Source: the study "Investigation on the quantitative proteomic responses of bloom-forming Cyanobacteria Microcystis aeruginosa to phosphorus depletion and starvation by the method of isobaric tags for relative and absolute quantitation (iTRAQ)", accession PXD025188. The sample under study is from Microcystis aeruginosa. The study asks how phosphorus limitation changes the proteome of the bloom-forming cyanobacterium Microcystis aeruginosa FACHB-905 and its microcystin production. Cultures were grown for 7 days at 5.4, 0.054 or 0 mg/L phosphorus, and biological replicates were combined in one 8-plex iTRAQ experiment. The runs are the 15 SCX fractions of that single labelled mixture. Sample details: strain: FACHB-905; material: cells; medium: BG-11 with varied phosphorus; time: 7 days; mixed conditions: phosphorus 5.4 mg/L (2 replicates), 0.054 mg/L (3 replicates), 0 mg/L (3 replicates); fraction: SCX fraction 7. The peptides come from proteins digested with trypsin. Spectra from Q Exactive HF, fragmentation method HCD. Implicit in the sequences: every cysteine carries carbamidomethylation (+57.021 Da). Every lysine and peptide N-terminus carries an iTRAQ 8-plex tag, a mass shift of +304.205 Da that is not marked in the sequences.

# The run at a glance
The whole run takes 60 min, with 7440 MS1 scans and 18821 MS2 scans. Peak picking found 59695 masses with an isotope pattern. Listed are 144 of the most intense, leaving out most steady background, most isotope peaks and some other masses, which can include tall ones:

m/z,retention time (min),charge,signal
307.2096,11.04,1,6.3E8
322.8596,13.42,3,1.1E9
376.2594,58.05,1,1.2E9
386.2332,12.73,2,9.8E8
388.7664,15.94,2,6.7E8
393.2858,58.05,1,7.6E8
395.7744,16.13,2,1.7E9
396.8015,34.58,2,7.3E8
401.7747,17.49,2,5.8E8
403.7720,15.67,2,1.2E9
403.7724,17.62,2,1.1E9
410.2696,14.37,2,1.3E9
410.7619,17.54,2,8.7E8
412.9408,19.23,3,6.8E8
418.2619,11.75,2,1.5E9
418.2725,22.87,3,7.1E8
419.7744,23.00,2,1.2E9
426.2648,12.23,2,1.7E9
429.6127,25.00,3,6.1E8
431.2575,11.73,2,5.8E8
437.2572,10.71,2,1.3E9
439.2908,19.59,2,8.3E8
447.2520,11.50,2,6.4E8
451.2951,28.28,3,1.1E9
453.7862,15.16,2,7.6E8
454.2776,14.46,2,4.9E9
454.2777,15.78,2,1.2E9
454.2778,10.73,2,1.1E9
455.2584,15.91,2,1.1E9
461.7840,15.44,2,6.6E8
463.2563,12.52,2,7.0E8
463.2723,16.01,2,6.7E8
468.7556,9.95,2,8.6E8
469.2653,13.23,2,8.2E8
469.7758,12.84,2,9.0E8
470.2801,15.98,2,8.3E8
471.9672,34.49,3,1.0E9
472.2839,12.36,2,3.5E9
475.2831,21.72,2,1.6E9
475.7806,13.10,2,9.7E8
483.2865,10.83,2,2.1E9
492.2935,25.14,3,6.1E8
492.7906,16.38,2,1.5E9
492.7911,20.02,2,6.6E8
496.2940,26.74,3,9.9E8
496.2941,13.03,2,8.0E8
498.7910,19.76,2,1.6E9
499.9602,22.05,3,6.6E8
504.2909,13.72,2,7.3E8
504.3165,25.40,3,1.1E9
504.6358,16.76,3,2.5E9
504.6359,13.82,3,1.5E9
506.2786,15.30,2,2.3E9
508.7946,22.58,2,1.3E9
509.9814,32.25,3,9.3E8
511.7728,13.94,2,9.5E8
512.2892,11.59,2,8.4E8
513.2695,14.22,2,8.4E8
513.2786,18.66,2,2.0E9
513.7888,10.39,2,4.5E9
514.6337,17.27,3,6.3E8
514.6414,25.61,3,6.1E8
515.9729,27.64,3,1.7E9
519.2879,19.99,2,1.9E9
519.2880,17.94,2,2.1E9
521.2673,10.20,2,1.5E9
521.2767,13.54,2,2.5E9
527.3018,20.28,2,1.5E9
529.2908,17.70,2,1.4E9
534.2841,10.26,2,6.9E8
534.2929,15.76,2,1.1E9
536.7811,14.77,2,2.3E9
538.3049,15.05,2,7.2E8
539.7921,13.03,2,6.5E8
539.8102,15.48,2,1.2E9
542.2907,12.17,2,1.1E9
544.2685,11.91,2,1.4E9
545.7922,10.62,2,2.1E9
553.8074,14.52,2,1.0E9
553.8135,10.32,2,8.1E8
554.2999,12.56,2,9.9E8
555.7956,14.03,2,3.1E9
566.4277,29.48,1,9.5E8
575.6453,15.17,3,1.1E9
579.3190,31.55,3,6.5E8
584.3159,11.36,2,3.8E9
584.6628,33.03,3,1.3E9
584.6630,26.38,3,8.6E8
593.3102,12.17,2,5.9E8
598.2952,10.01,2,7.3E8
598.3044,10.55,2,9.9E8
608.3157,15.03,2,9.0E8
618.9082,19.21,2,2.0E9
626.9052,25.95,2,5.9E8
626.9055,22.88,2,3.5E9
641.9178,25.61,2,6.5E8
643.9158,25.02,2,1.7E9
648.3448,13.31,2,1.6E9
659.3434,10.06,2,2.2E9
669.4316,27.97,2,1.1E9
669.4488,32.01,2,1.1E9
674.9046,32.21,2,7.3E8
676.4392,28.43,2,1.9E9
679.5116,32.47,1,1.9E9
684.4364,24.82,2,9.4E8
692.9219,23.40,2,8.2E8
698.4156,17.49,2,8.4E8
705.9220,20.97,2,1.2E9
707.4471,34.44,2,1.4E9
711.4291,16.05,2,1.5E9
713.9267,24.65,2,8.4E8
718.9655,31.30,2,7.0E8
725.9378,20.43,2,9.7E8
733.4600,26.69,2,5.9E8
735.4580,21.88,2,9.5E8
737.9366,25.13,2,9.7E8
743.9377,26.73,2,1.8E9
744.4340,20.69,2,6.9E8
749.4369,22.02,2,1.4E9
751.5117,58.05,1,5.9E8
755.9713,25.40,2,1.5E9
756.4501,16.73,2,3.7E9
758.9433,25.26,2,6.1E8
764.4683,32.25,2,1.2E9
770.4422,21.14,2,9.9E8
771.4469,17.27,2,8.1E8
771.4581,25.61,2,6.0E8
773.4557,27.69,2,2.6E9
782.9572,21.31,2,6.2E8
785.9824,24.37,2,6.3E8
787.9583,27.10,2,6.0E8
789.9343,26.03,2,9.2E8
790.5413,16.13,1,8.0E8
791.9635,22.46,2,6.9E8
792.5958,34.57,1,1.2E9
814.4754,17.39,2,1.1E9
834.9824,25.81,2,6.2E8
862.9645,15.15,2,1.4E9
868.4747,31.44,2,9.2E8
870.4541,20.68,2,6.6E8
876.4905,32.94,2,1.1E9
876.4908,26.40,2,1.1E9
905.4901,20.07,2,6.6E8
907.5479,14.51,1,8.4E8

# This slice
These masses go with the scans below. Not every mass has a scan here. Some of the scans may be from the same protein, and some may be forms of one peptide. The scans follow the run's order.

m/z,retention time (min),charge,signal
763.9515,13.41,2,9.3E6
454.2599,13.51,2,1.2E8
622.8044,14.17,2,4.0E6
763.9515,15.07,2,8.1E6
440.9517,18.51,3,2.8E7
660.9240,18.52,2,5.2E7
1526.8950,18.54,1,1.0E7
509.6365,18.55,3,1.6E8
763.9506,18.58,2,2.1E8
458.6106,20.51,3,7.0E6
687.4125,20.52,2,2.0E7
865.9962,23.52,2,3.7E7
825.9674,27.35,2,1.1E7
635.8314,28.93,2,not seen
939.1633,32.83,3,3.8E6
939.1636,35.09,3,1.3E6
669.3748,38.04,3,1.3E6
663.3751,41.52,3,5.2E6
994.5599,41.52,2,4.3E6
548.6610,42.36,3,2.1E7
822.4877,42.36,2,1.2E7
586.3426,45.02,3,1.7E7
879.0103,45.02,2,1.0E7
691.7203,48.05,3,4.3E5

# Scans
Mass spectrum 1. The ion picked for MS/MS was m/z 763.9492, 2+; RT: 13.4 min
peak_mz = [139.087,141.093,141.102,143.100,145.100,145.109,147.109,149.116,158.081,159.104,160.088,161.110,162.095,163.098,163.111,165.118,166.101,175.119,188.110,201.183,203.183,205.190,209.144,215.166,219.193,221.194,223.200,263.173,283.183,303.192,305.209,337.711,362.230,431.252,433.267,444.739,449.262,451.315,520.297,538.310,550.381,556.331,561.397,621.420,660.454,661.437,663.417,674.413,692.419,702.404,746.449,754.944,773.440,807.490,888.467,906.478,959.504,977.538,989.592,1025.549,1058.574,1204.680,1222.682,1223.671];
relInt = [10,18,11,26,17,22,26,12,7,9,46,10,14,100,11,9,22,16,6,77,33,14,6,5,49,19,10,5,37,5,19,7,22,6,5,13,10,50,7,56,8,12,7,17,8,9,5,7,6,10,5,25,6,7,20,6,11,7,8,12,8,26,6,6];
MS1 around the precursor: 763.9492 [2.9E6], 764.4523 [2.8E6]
Annotated peaks:
451.315: y1
550.381: y2
621.420: y3
807.490: y5
362.230: b1
449.262: b2
520.297: b3
906.478: b7
989.592: y7-H2O
431.252: b2-H2O
702.404: b5-H2O
773.440: b6-H2O
888.467: b7-H2O
959.504: b8-H2O
1058.574: b9-H2O
754.944: precursor-H2O++
305.209: cleaved tag
Putative peptide: GSATVADAVK - 99%

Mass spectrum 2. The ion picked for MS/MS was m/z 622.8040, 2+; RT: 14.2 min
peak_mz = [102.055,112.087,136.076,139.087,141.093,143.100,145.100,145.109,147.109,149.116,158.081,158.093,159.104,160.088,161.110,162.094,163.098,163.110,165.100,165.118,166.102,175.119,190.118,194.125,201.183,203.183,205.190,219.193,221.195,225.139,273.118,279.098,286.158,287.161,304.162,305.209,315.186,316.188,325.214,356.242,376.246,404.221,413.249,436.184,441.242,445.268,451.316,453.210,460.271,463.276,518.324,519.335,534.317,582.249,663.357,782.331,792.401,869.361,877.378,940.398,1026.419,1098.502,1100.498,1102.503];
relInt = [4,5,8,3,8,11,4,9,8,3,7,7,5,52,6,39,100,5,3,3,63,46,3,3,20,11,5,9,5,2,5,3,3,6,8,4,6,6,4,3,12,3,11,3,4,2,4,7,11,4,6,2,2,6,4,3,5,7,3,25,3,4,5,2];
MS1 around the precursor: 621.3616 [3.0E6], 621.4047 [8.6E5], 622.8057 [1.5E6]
Annotated peaks:
175.119: y1
453.210: y3
582.249: y4
782.331: y6
869.361: y7
376.246: b1
463.276: b2
534.317: b3
663.357: b4
792.401: b5
158.093: y1-NH3
273.118: y2-NH3
436.184: y3-NH3
445.268: b2-H2O
102.055: imm(E)
112.087: imm(R-NH3)
136.076: imm(Y)
Putative peptide: ASAEEYDR - 99%

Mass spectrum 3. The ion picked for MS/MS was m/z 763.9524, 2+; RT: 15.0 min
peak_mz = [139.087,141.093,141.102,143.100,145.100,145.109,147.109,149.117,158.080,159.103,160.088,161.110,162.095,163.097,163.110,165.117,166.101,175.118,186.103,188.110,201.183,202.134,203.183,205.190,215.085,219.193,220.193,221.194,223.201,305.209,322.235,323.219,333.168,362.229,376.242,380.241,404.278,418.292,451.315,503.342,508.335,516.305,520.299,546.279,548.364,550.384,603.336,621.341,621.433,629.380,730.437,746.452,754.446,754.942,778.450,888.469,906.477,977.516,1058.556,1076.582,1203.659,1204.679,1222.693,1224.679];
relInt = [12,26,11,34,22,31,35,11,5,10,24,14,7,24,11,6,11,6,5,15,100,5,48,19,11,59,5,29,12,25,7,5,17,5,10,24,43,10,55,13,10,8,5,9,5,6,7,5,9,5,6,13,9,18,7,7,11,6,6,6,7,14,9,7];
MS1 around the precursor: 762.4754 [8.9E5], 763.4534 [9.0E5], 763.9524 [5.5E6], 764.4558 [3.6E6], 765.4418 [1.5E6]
The same precursor as scan 1, but 2 min later. Shared peaks include that scan's b1, b3, b7, y1 and y2.
Annotated peaks:
451.315: y1
550.384: y2
362.229: b1
520.299: b3
621.341: b4
906.477: b7
977.516: b8
1076.582: b9
603.336: b4-H2O
888.469: b7-H2O
754.942: precursor-H2O++
305.209: cleaved tag
Putative peptide: GSATVADAVK - 90%

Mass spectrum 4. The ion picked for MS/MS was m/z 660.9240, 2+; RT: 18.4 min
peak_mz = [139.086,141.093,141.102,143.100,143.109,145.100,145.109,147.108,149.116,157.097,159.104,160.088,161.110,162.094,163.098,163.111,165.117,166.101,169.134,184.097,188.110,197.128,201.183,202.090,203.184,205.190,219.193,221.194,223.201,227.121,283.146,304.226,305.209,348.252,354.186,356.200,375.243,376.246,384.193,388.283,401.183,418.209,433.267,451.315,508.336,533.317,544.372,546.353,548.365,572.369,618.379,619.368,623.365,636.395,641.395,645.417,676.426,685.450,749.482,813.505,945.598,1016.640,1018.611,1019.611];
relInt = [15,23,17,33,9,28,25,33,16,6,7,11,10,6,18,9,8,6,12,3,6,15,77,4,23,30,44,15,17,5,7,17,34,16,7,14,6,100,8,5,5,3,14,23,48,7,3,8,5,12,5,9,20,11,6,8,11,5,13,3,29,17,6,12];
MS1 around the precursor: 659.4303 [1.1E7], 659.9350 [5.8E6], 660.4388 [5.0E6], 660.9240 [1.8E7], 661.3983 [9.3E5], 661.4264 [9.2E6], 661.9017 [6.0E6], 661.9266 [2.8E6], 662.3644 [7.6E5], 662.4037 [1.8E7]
Annotated peaks:
451.315: y1
508.336: y2
636.395: y3
749.482: y4
375.243: y4++
945.598: y6
376.246: b1
572.369: b3
685.450: b4
813.505: b5
618.379: y3-H2O
619.368: y3-NH3
348.252: a1
544.372: a3
305.209: cleaved tag
Putative peptide: APVIQGK - 95%

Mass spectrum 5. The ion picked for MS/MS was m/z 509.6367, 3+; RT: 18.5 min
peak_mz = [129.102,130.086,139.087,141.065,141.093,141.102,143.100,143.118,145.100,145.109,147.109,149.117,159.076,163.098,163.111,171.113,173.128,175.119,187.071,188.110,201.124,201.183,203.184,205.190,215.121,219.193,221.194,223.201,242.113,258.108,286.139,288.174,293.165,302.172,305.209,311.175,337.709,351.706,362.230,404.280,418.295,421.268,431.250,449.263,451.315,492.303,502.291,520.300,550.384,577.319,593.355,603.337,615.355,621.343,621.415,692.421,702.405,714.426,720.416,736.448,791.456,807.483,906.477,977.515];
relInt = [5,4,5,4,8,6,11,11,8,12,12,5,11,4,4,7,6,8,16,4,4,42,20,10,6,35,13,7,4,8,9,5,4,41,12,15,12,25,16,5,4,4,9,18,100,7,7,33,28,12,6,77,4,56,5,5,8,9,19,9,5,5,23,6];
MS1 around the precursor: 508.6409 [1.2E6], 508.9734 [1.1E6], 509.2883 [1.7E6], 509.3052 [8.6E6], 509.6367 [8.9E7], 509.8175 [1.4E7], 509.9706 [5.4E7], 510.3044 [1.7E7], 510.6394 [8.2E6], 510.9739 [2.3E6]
The same neutral mass as scan 3, in a different charge state, but 3 min later. Recurring here: scan 3's b1, b3, b4, b7, b8, y1 and y2.
Annotated peaks:
451.315: y1
550.384: y2
621.415: y3
736.448: y4
807.483: y5
362.230: b1
449.263: b2
520.300: b3
621.343: b4
720.416: b5
791.456: b6
906.477: b7
977.515: b8
431.250: b2-H2O
502.291: b3-H2O
603.337: b4-H2O
702.405: b5-H2O
421.268: a2
492.303: a3
593.355: a4
692.421: a5
141.065: int. SA-H2O
143.118: int. VA-CO
159.076: int. SA
171.113: int. VA
173.128: int. TV-CO
187.071: int. AD
201.124: int. TV
258.108: int. ADA
286.139: int. VAD
305.209: cleaved tag
Putative peptide: GSATVADAVK - 99%

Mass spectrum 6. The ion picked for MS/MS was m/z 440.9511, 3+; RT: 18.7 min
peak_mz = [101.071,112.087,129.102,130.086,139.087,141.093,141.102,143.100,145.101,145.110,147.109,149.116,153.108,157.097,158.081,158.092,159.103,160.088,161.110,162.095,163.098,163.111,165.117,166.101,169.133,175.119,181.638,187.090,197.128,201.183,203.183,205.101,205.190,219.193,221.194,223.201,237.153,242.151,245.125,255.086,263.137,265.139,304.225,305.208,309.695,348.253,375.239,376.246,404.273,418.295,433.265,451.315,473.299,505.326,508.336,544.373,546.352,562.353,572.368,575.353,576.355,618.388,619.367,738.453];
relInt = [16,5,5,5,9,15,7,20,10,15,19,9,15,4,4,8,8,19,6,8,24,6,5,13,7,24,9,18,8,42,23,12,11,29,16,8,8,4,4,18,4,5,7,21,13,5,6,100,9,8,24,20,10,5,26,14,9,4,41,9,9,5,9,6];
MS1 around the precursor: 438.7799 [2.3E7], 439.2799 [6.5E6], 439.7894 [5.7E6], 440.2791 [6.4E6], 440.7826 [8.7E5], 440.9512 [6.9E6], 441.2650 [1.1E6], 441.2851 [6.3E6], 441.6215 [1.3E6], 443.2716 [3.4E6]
The same neutral mass as scan 4, at another charge and at about the same time. Recurring here: scan 4's b1, b3, y1, y2 and y4++.
Annotated peaks:
451.315: y1
508.336: y2
375.239: y4++
376.246: b1
473.299: b2
572.368: b3
619.367: y3-NH3
348.253: a1
544.373: a3
101.071: imm(Q)
305.208: cleaved tag
Putative peptide: APVIQGK - 98%

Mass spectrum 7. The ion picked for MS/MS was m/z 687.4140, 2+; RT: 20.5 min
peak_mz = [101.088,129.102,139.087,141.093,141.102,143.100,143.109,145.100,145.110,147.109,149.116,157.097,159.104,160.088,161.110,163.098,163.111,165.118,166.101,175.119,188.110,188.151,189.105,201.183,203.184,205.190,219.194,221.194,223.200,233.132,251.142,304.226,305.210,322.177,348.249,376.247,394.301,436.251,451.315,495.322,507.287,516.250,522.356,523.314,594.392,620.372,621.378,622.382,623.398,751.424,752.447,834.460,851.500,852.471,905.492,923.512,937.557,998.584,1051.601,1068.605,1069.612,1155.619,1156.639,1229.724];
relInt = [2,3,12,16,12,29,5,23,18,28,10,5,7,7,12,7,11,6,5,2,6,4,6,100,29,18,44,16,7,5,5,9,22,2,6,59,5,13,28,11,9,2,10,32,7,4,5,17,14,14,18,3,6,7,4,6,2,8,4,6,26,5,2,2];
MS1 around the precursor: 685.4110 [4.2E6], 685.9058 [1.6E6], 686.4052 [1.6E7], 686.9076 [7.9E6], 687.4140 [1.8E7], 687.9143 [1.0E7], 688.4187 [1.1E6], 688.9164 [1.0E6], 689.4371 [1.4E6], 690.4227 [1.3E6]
Annotated peaks:
451.315: y1
522.356: y2
623.398: y3
752.447: y4
851.500: y5
998.584: y6
376.247: b1
523.314: b2
622.382: b3
751.424: b4
852.471: b5
923.512: b6
834.460: b5-H2O
905.492: b6-H2O
348.249: a1
495.322: a2
594.392: a3
305.210: cleaved tag
Putative peptide: AFVETAK - 99%

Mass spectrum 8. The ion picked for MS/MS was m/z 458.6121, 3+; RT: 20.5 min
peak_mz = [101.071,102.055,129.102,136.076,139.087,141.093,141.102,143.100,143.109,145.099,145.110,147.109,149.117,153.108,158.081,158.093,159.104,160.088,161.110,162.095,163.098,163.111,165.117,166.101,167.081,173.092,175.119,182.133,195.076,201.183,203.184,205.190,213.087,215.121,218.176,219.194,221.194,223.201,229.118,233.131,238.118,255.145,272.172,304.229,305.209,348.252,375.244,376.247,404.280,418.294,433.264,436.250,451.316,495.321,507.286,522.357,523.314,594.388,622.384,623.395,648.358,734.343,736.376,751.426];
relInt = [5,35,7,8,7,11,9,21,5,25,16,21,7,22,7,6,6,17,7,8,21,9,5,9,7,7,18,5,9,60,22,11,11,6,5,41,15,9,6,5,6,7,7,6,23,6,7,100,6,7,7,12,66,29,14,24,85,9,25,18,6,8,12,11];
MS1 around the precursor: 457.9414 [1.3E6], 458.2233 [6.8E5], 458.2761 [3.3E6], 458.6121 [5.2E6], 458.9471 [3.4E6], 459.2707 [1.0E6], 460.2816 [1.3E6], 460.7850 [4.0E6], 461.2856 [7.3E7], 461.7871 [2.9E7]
Same neutral mass as scan 7, in a different charge state and at about the same time. Shared peaks include scan 7's b1, b2, b3, b4, y1, y2 and y3.
Annotated peaks:
451.316: y1
522.357: y2
623.395: y3
376.247: b1
523.314: b2
622.384: b3
751.426: b4
348.252: a1
495.321: a2
594.388: a3
102.055: imm(E)
305.209: cleaved tag
Putative peptide: AFVETAK - 98%

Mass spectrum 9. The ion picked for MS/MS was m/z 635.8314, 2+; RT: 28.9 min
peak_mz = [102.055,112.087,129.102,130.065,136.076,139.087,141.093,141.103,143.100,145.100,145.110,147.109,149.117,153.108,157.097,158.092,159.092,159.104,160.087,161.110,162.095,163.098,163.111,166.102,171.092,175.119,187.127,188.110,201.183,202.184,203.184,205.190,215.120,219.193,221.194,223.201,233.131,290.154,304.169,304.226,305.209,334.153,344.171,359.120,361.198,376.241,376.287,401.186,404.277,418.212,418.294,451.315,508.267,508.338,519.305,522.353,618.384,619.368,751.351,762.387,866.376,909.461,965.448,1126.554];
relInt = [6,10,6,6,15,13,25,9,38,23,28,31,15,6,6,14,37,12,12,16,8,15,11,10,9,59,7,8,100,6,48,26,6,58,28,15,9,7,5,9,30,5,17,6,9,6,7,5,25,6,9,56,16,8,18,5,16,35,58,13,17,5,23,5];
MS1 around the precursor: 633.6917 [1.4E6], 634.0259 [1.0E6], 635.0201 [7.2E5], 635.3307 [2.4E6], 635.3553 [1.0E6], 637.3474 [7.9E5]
Annotated peaks:
175.119: y1
361.198: y2
508.267: y3
751.351: y6
866.376: y7
404.277: b1
519.305: b2
762.387: b5
909.461: b6
158.092: y1-NH3
344.171: y2-NH3
376.287: a1
359.120: int. DGGE
102.055: imm(E)
112.087: imm(R-NH3)
159.092: imm(W)
Putative peptide: VDGGEFWR isolated at M+1 - 98%

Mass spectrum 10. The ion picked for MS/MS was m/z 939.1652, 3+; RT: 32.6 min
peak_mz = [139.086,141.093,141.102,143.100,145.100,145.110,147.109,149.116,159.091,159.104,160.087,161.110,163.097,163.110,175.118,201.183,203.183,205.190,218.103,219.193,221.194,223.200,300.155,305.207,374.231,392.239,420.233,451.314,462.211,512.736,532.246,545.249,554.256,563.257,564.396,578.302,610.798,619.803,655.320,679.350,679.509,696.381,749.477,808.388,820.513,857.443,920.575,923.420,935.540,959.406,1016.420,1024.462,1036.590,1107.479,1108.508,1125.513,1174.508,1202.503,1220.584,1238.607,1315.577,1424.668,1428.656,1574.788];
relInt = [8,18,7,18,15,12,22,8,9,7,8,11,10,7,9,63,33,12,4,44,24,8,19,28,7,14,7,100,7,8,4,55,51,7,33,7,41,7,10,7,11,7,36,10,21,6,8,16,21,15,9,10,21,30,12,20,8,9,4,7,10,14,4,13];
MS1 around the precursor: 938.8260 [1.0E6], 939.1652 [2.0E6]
Annotated peaks:
451.314: y1
564.396: y2
749.477: y4
820.513: y5
935.540: y6
1036.590: y7
392.239: b1
578.302: b3
679.350: b4
808.388: b5
923.420: b6
1024.462: b7
1125.513: b8
1238.607: b9
1424.668: b11
1220.584: b9-H2O
300.155: int. IAD
Putative peptide: SGETEDTTIADLAVATN[Deamidated]AGQIK isolated at M+1 - 90%

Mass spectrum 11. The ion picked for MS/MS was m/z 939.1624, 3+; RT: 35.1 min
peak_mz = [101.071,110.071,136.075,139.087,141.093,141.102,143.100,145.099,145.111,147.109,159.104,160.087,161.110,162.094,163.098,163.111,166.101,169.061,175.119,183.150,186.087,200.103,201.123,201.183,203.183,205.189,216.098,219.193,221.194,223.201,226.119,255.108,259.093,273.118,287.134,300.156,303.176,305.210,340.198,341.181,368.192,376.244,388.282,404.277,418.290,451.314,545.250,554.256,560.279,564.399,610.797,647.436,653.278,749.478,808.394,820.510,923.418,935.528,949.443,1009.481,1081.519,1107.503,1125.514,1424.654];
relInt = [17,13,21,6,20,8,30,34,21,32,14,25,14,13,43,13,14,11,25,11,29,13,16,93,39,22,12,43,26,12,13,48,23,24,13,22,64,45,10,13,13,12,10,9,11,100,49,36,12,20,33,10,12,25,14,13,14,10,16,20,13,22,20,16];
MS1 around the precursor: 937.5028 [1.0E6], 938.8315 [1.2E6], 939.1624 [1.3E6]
Annotated peaks:
451.314: y1
564.399: y2
749.478: y4
820.510: y5
935.528: y6
808.394: b5
923.418: b6
1125.514: b8
1424.654: b11
1107.503: b8-H2O
101.071: imm(Q)
305.210: cleaved tag
Putative peptide: SGETEDTTIADLAVATN[Deamidated]AGQIK isolated at M+1 - 90%

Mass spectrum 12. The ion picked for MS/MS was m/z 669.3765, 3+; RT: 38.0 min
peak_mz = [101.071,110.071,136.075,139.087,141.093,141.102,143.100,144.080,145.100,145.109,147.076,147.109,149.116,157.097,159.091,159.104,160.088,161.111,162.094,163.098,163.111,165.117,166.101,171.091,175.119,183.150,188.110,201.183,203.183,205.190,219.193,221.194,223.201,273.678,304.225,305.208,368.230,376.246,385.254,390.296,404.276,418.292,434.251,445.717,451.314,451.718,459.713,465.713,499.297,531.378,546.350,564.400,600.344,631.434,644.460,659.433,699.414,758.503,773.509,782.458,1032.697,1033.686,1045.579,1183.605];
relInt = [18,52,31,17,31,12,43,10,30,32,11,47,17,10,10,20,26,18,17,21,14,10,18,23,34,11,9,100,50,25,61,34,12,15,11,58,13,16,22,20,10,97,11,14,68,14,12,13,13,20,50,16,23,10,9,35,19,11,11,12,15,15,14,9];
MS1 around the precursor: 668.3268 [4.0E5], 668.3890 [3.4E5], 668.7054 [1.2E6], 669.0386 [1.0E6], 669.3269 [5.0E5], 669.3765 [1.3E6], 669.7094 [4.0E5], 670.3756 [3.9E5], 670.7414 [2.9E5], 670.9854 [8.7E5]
Annotated peaks:
175.119: y1
385.254: y3
499.297: y4
600.344: y5
699.414: y6
418.292: b1
546.350: b2
659.433: b3
758.503: b4
1045.579: b7
368.230: y3-NH3
390.296: a1
631.434: a3
101.071: imm(Q)
Putative peptide: IQLVGDDLM[Oxidation]VTNPIR isolated at M+2 - 99%

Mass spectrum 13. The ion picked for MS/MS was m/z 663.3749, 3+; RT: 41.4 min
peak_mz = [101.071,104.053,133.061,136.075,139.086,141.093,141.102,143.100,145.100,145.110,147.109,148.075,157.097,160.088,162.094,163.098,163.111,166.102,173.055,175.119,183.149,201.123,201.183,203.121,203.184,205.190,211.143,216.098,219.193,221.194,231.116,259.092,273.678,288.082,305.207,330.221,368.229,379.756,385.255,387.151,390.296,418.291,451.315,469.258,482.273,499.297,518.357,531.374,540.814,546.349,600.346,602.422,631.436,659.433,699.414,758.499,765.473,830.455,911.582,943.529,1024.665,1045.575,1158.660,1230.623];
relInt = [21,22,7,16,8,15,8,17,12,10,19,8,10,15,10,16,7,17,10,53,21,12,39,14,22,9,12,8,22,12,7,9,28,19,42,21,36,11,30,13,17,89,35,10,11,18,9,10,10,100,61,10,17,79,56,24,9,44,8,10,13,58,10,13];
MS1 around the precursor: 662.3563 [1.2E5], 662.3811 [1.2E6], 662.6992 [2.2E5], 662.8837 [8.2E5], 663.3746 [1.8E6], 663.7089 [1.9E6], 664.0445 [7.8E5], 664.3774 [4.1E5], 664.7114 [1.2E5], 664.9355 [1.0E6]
Annotated peaks:
175.119: y1
385.255: y3
499.297: y4
600.346: y5
699.414: y6
830.455: y7
943.529: y8
1230.623: y11
418.291: b1
546.349: b2
659.433: b3
758.499: b4
1045.575: b7
1158.660: b8
368.229: y3-NH3
482.273: y4-NH3
390.296: a1
518.357: a2
631.436: a3
157.097: int. VG
173.055: int. GD
183.149: int. PI-CO
201.123: int. VT
203.121: int. MV-CO
211.143: int. PI
216.098: int. TN
231.116: int. MV
288.082: int. GDD
387.151: int. VGDD
101.071: imm(Q)
104.053: imm(M)
Putative peptide: IQLVGDDLMVTNPIR - 99%

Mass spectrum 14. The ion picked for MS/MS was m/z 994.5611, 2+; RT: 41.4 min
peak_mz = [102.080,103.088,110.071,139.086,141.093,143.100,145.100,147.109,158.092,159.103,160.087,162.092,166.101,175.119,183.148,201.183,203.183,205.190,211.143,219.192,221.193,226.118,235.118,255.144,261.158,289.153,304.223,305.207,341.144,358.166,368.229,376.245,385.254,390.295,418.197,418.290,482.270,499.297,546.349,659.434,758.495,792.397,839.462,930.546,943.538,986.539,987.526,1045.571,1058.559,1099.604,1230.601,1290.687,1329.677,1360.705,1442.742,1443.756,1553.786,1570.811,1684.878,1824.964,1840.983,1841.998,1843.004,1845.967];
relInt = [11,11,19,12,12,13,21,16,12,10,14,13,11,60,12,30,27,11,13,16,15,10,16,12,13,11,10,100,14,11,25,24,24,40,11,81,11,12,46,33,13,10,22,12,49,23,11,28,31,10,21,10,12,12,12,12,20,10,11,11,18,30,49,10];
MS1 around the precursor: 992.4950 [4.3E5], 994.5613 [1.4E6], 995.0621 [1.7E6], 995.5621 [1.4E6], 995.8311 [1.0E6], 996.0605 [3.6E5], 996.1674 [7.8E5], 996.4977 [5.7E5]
The same neutral mass as scan 13, at another charge and at about the same time. Shared peaks include scan 13's b3, b4, b7, y1, y3, y4, y8 and y11.
Annotated peaks:
175.119: y1
385.254: y3
499.297: y4
943.538: y8
1058.559: y9
1230.601: y11
1329.677: y12
1442.742: y13
1570.811: y14
418.290: b1
546.349: b2
659.434: b3
758.495: b4
930.546: b6
1045.571: b7
158.092: y1-NH3
368.229: y3-NH3
482.270: y4-NH3
1553.786: y14-NH3
390.295: a1
183.148: int. PI-CO
211.143: int. PI
1443.756: y13 M+1
Putative peptide: IQLVGDDLMVTNPIR - 99%

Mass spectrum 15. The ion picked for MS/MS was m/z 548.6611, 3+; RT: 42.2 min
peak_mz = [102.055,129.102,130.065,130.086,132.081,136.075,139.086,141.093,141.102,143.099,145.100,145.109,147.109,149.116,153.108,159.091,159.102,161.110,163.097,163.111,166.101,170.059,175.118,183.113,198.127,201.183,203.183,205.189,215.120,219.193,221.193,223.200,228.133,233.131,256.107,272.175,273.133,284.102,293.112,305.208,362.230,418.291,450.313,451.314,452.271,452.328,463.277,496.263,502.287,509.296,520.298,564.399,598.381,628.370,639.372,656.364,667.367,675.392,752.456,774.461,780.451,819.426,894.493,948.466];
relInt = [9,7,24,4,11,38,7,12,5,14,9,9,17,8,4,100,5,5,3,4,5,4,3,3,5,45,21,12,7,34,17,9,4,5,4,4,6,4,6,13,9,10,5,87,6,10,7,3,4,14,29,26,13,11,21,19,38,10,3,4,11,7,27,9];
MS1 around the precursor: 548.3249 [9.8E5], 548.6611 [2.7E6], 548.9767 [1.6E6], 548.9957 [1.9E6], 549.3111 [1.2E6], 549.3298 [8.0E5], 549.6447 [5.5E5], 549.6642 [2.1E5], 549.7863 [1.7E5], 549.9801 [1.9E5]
Annotated peaks:
451.314: y1
564.399: y2
362.230: b1
463.277: b2
520.298: b3
667.367: b4
780.451: b5
894.493: b6
502.287: b3-H2O
639.372: a4
752.456: a5
159.091: imm(W)
305.208: cleaved tag
Putative peptide: GTGFLNWLK - 99%

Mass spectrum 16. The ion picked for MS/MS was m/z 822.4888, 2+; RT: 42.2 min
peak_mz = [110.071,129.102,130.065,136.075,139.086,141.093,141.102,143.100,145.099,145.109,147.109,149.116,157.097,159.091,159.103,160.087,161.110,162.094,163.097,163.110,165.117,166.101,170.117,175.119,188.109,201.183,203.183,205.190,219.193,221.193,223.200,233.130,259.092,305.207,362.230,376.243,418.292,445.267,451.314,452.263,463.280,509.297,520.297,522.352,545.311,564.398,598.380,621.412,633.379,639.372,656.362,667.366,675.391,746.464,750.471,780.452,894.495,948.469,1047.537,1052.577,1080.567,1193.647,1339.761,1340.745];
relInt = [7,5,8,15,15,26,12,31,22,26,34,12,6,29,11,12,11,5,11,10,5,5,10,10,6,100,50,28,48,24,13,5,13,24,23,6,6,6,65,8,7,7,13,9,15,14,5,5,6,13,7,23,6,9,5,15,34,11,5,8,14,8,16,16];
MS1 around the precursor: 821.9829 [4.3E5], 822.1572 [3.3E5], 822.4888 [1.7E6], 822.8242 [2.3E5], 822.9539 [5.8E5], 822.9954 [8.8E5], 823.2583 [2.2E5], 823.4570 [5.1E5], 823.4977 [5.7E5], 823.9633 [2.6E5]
Same neutral mass as scan 15, in a different charge state and at about the same time. The peaks in common include that scan's b1, b2, b3, b4, b5, b6, y1 and y2.
Annotated peaks:
451.314: y1
564.398: y2
750.471: y3
362.230: b1
463.280: b2
520.297: b3
667.366: b4
780.452: b5
894.495: b6
1080.567: b7
1193.647: b8
445.267: b2-H2O
639.372: a4
1052.577: a7
159.091: imm(W)
305.207: cleaved tag
Putative peptide: GTGFLNWLK - 99%

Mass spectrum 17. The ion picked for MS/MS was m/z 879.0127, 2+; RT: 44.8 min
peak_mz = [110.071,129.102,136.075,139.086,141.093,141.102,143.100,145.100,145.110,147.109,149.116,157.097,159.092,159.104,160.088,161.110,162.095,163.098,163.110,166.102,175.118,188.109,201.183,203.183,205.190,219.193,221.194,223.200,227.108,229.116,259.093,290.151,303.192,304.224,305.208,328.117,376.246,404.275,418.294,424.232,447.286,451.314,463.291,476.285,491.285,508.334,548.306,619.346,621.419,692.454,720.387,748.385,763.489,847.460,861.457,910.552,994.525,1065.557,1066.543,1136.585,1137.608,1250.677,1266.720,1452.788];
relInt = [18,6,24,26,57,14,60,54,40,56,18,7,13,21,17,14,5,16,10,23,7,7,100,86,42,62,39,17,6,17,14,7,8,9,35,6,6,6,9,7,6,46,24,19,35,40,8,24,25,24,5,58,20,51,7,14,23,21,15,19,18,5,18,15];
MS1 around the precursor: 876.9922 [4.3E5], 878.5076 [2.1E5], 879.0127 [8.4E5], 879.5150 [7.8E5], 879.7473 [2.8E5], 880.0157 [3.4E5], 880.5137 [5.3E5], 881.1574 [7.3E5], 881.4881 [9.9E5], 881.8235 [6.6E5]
Annotated peaks:
451.314: y1
508.334: y2
621.419: y3
692.454: y4
763.489: y5
910.552: y6
1266.720: y10
491.285: b1
548.306: b2
619.346: b3
748.385: b4
847.460: b5
994.525: b6
1065.557: b7
1136.585: b8
463.291: a1
720.387: a4
159.092: imm(W)
305.208: cleaved tag
Putative peptide: WGAEVFAALGK - 99%

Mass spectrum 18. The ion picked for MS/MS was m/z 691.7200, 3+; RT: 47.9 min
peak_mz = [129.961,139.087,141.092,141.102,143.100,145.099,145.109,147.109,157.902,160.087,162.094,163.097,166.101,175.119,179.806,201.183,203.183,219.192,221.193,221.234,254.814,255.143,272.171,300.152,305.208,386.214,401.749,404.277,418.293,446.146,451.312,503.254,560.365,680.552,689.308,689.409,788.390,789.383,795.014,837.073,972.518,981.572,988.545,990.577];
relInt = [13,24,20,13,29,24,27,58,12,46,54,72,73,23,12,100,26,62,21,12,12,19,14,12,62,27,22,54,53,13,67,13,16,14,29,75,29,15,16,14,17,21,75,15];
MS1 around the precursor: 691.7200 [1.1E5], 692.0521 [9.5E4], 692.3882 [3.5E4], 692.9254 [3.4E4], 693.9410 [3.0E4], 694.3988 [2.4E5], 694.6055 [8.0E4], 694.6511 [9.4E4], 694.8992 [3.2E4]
Annotated peaks:
175.119: y1
272.171: y2
386.214: y3
689.308: y6
788.390: y7
972.518: y9
418.293: b1
560.365: b3
689.409: b4
988.545: b7
255.143: y2-NH3
300.152: int. LAD
Putative peptide: IAAELADLAIVTSDNPR - 98%

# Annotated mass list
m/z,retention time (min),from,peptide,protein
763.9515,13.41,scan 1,GSATVADAVK,CP12 polypeptide (B0JUH9)
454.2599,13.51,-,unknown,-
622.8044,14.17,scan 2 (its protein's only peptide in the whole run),ASAEEYDR,DUF3782 domain-containing protein (B0JNU5) (rests on one peptide)
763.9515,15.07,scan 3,GSATVADAVK,CP12 polypeptide (B0JUH9)
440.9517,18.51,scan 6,APVIQGK,CP12 polypeptide (B0JUH9)
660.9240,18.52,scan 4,APVIQGK,CP12 polypeptide (B0JUH9)
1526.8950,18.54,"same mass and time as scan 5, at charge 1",GSATVADAVK,CP12 polypeptide (B0JUH9)
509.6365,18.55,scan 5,GSATVADAVK,CP12 polypeptide (B0JUH9)
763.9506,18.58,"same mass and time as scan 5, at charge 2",GSATVADAVK,CP12 polypeptide (B0JUH9)
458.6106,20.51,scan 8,AFVETAK,Uncharacterized protein (B0JWK5)
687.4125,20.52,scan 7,AFVETAK,Uncharacterized protein (B0JWK5)
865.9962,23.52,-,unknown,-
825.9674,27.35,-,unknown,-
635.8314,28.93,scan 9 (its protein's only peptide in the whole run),VDGGEFWR isolated at M+1,murE (rests on one peptide)
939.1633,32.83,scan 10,SGETEDTTIADLAVATN[Deamidated]AGQIK isolated at M+1,eno
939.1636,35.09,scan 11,SGETEDTTIADLAVATN[Deamidated]AGQIK isolated at M+1,eno
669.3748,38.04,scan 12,IQLVGDDLM[Oxidation]VTNPIR isolated at M+2,eno
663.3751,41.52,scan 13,IQLVGDDLMVTNPIR,eno
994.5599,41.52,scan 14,IQLVGDDLMVTNPIR,eno
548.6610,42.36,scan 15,GTGFLNWLK,Uncharacterized protein (B0JWK5)
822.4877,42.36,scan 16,GTGFLNWLK,Uncharacterized protein (B0JWK5)
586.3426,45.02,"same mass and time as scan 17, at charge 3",WGAEVFAALGK,eno
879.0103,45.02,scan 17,WGAEVFAALGK,eno
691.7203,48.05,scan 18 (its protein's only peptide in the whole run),IAAELADLAIVTSDNPR,murE (rests on one peptide)

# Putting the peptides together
- Scans 1, 3, 4, 5 and 6: 2 peptides of CP12 polypeptide (MAE_46050, B0JUH9). These scans cover residues 17-26 and 103-109 of its 205 residues.
- Scans 7, 8, 15 and 16: 2 peptides of Uncharacterized protein (MAE_18630, B0JWK5). These scans cover residues 82-90 and 130-136 of its 349 residues.
- Scans 9 and 18: 2 peptides of UDP-N-acetylmuramoyl-L-alanyl-D-glutamate--2,6-diaminopimelate ligase (murE, B0JYD6). These scans cover residues 50-57 and 401-417 of its 497 residues.
- Scans 10, 11, 12, 13, 14 and 17: 3 peptides of Enolase (eno, B0JMP6). These scans cover residues 186-196, 310-324 and 370-391 of its 432 residues.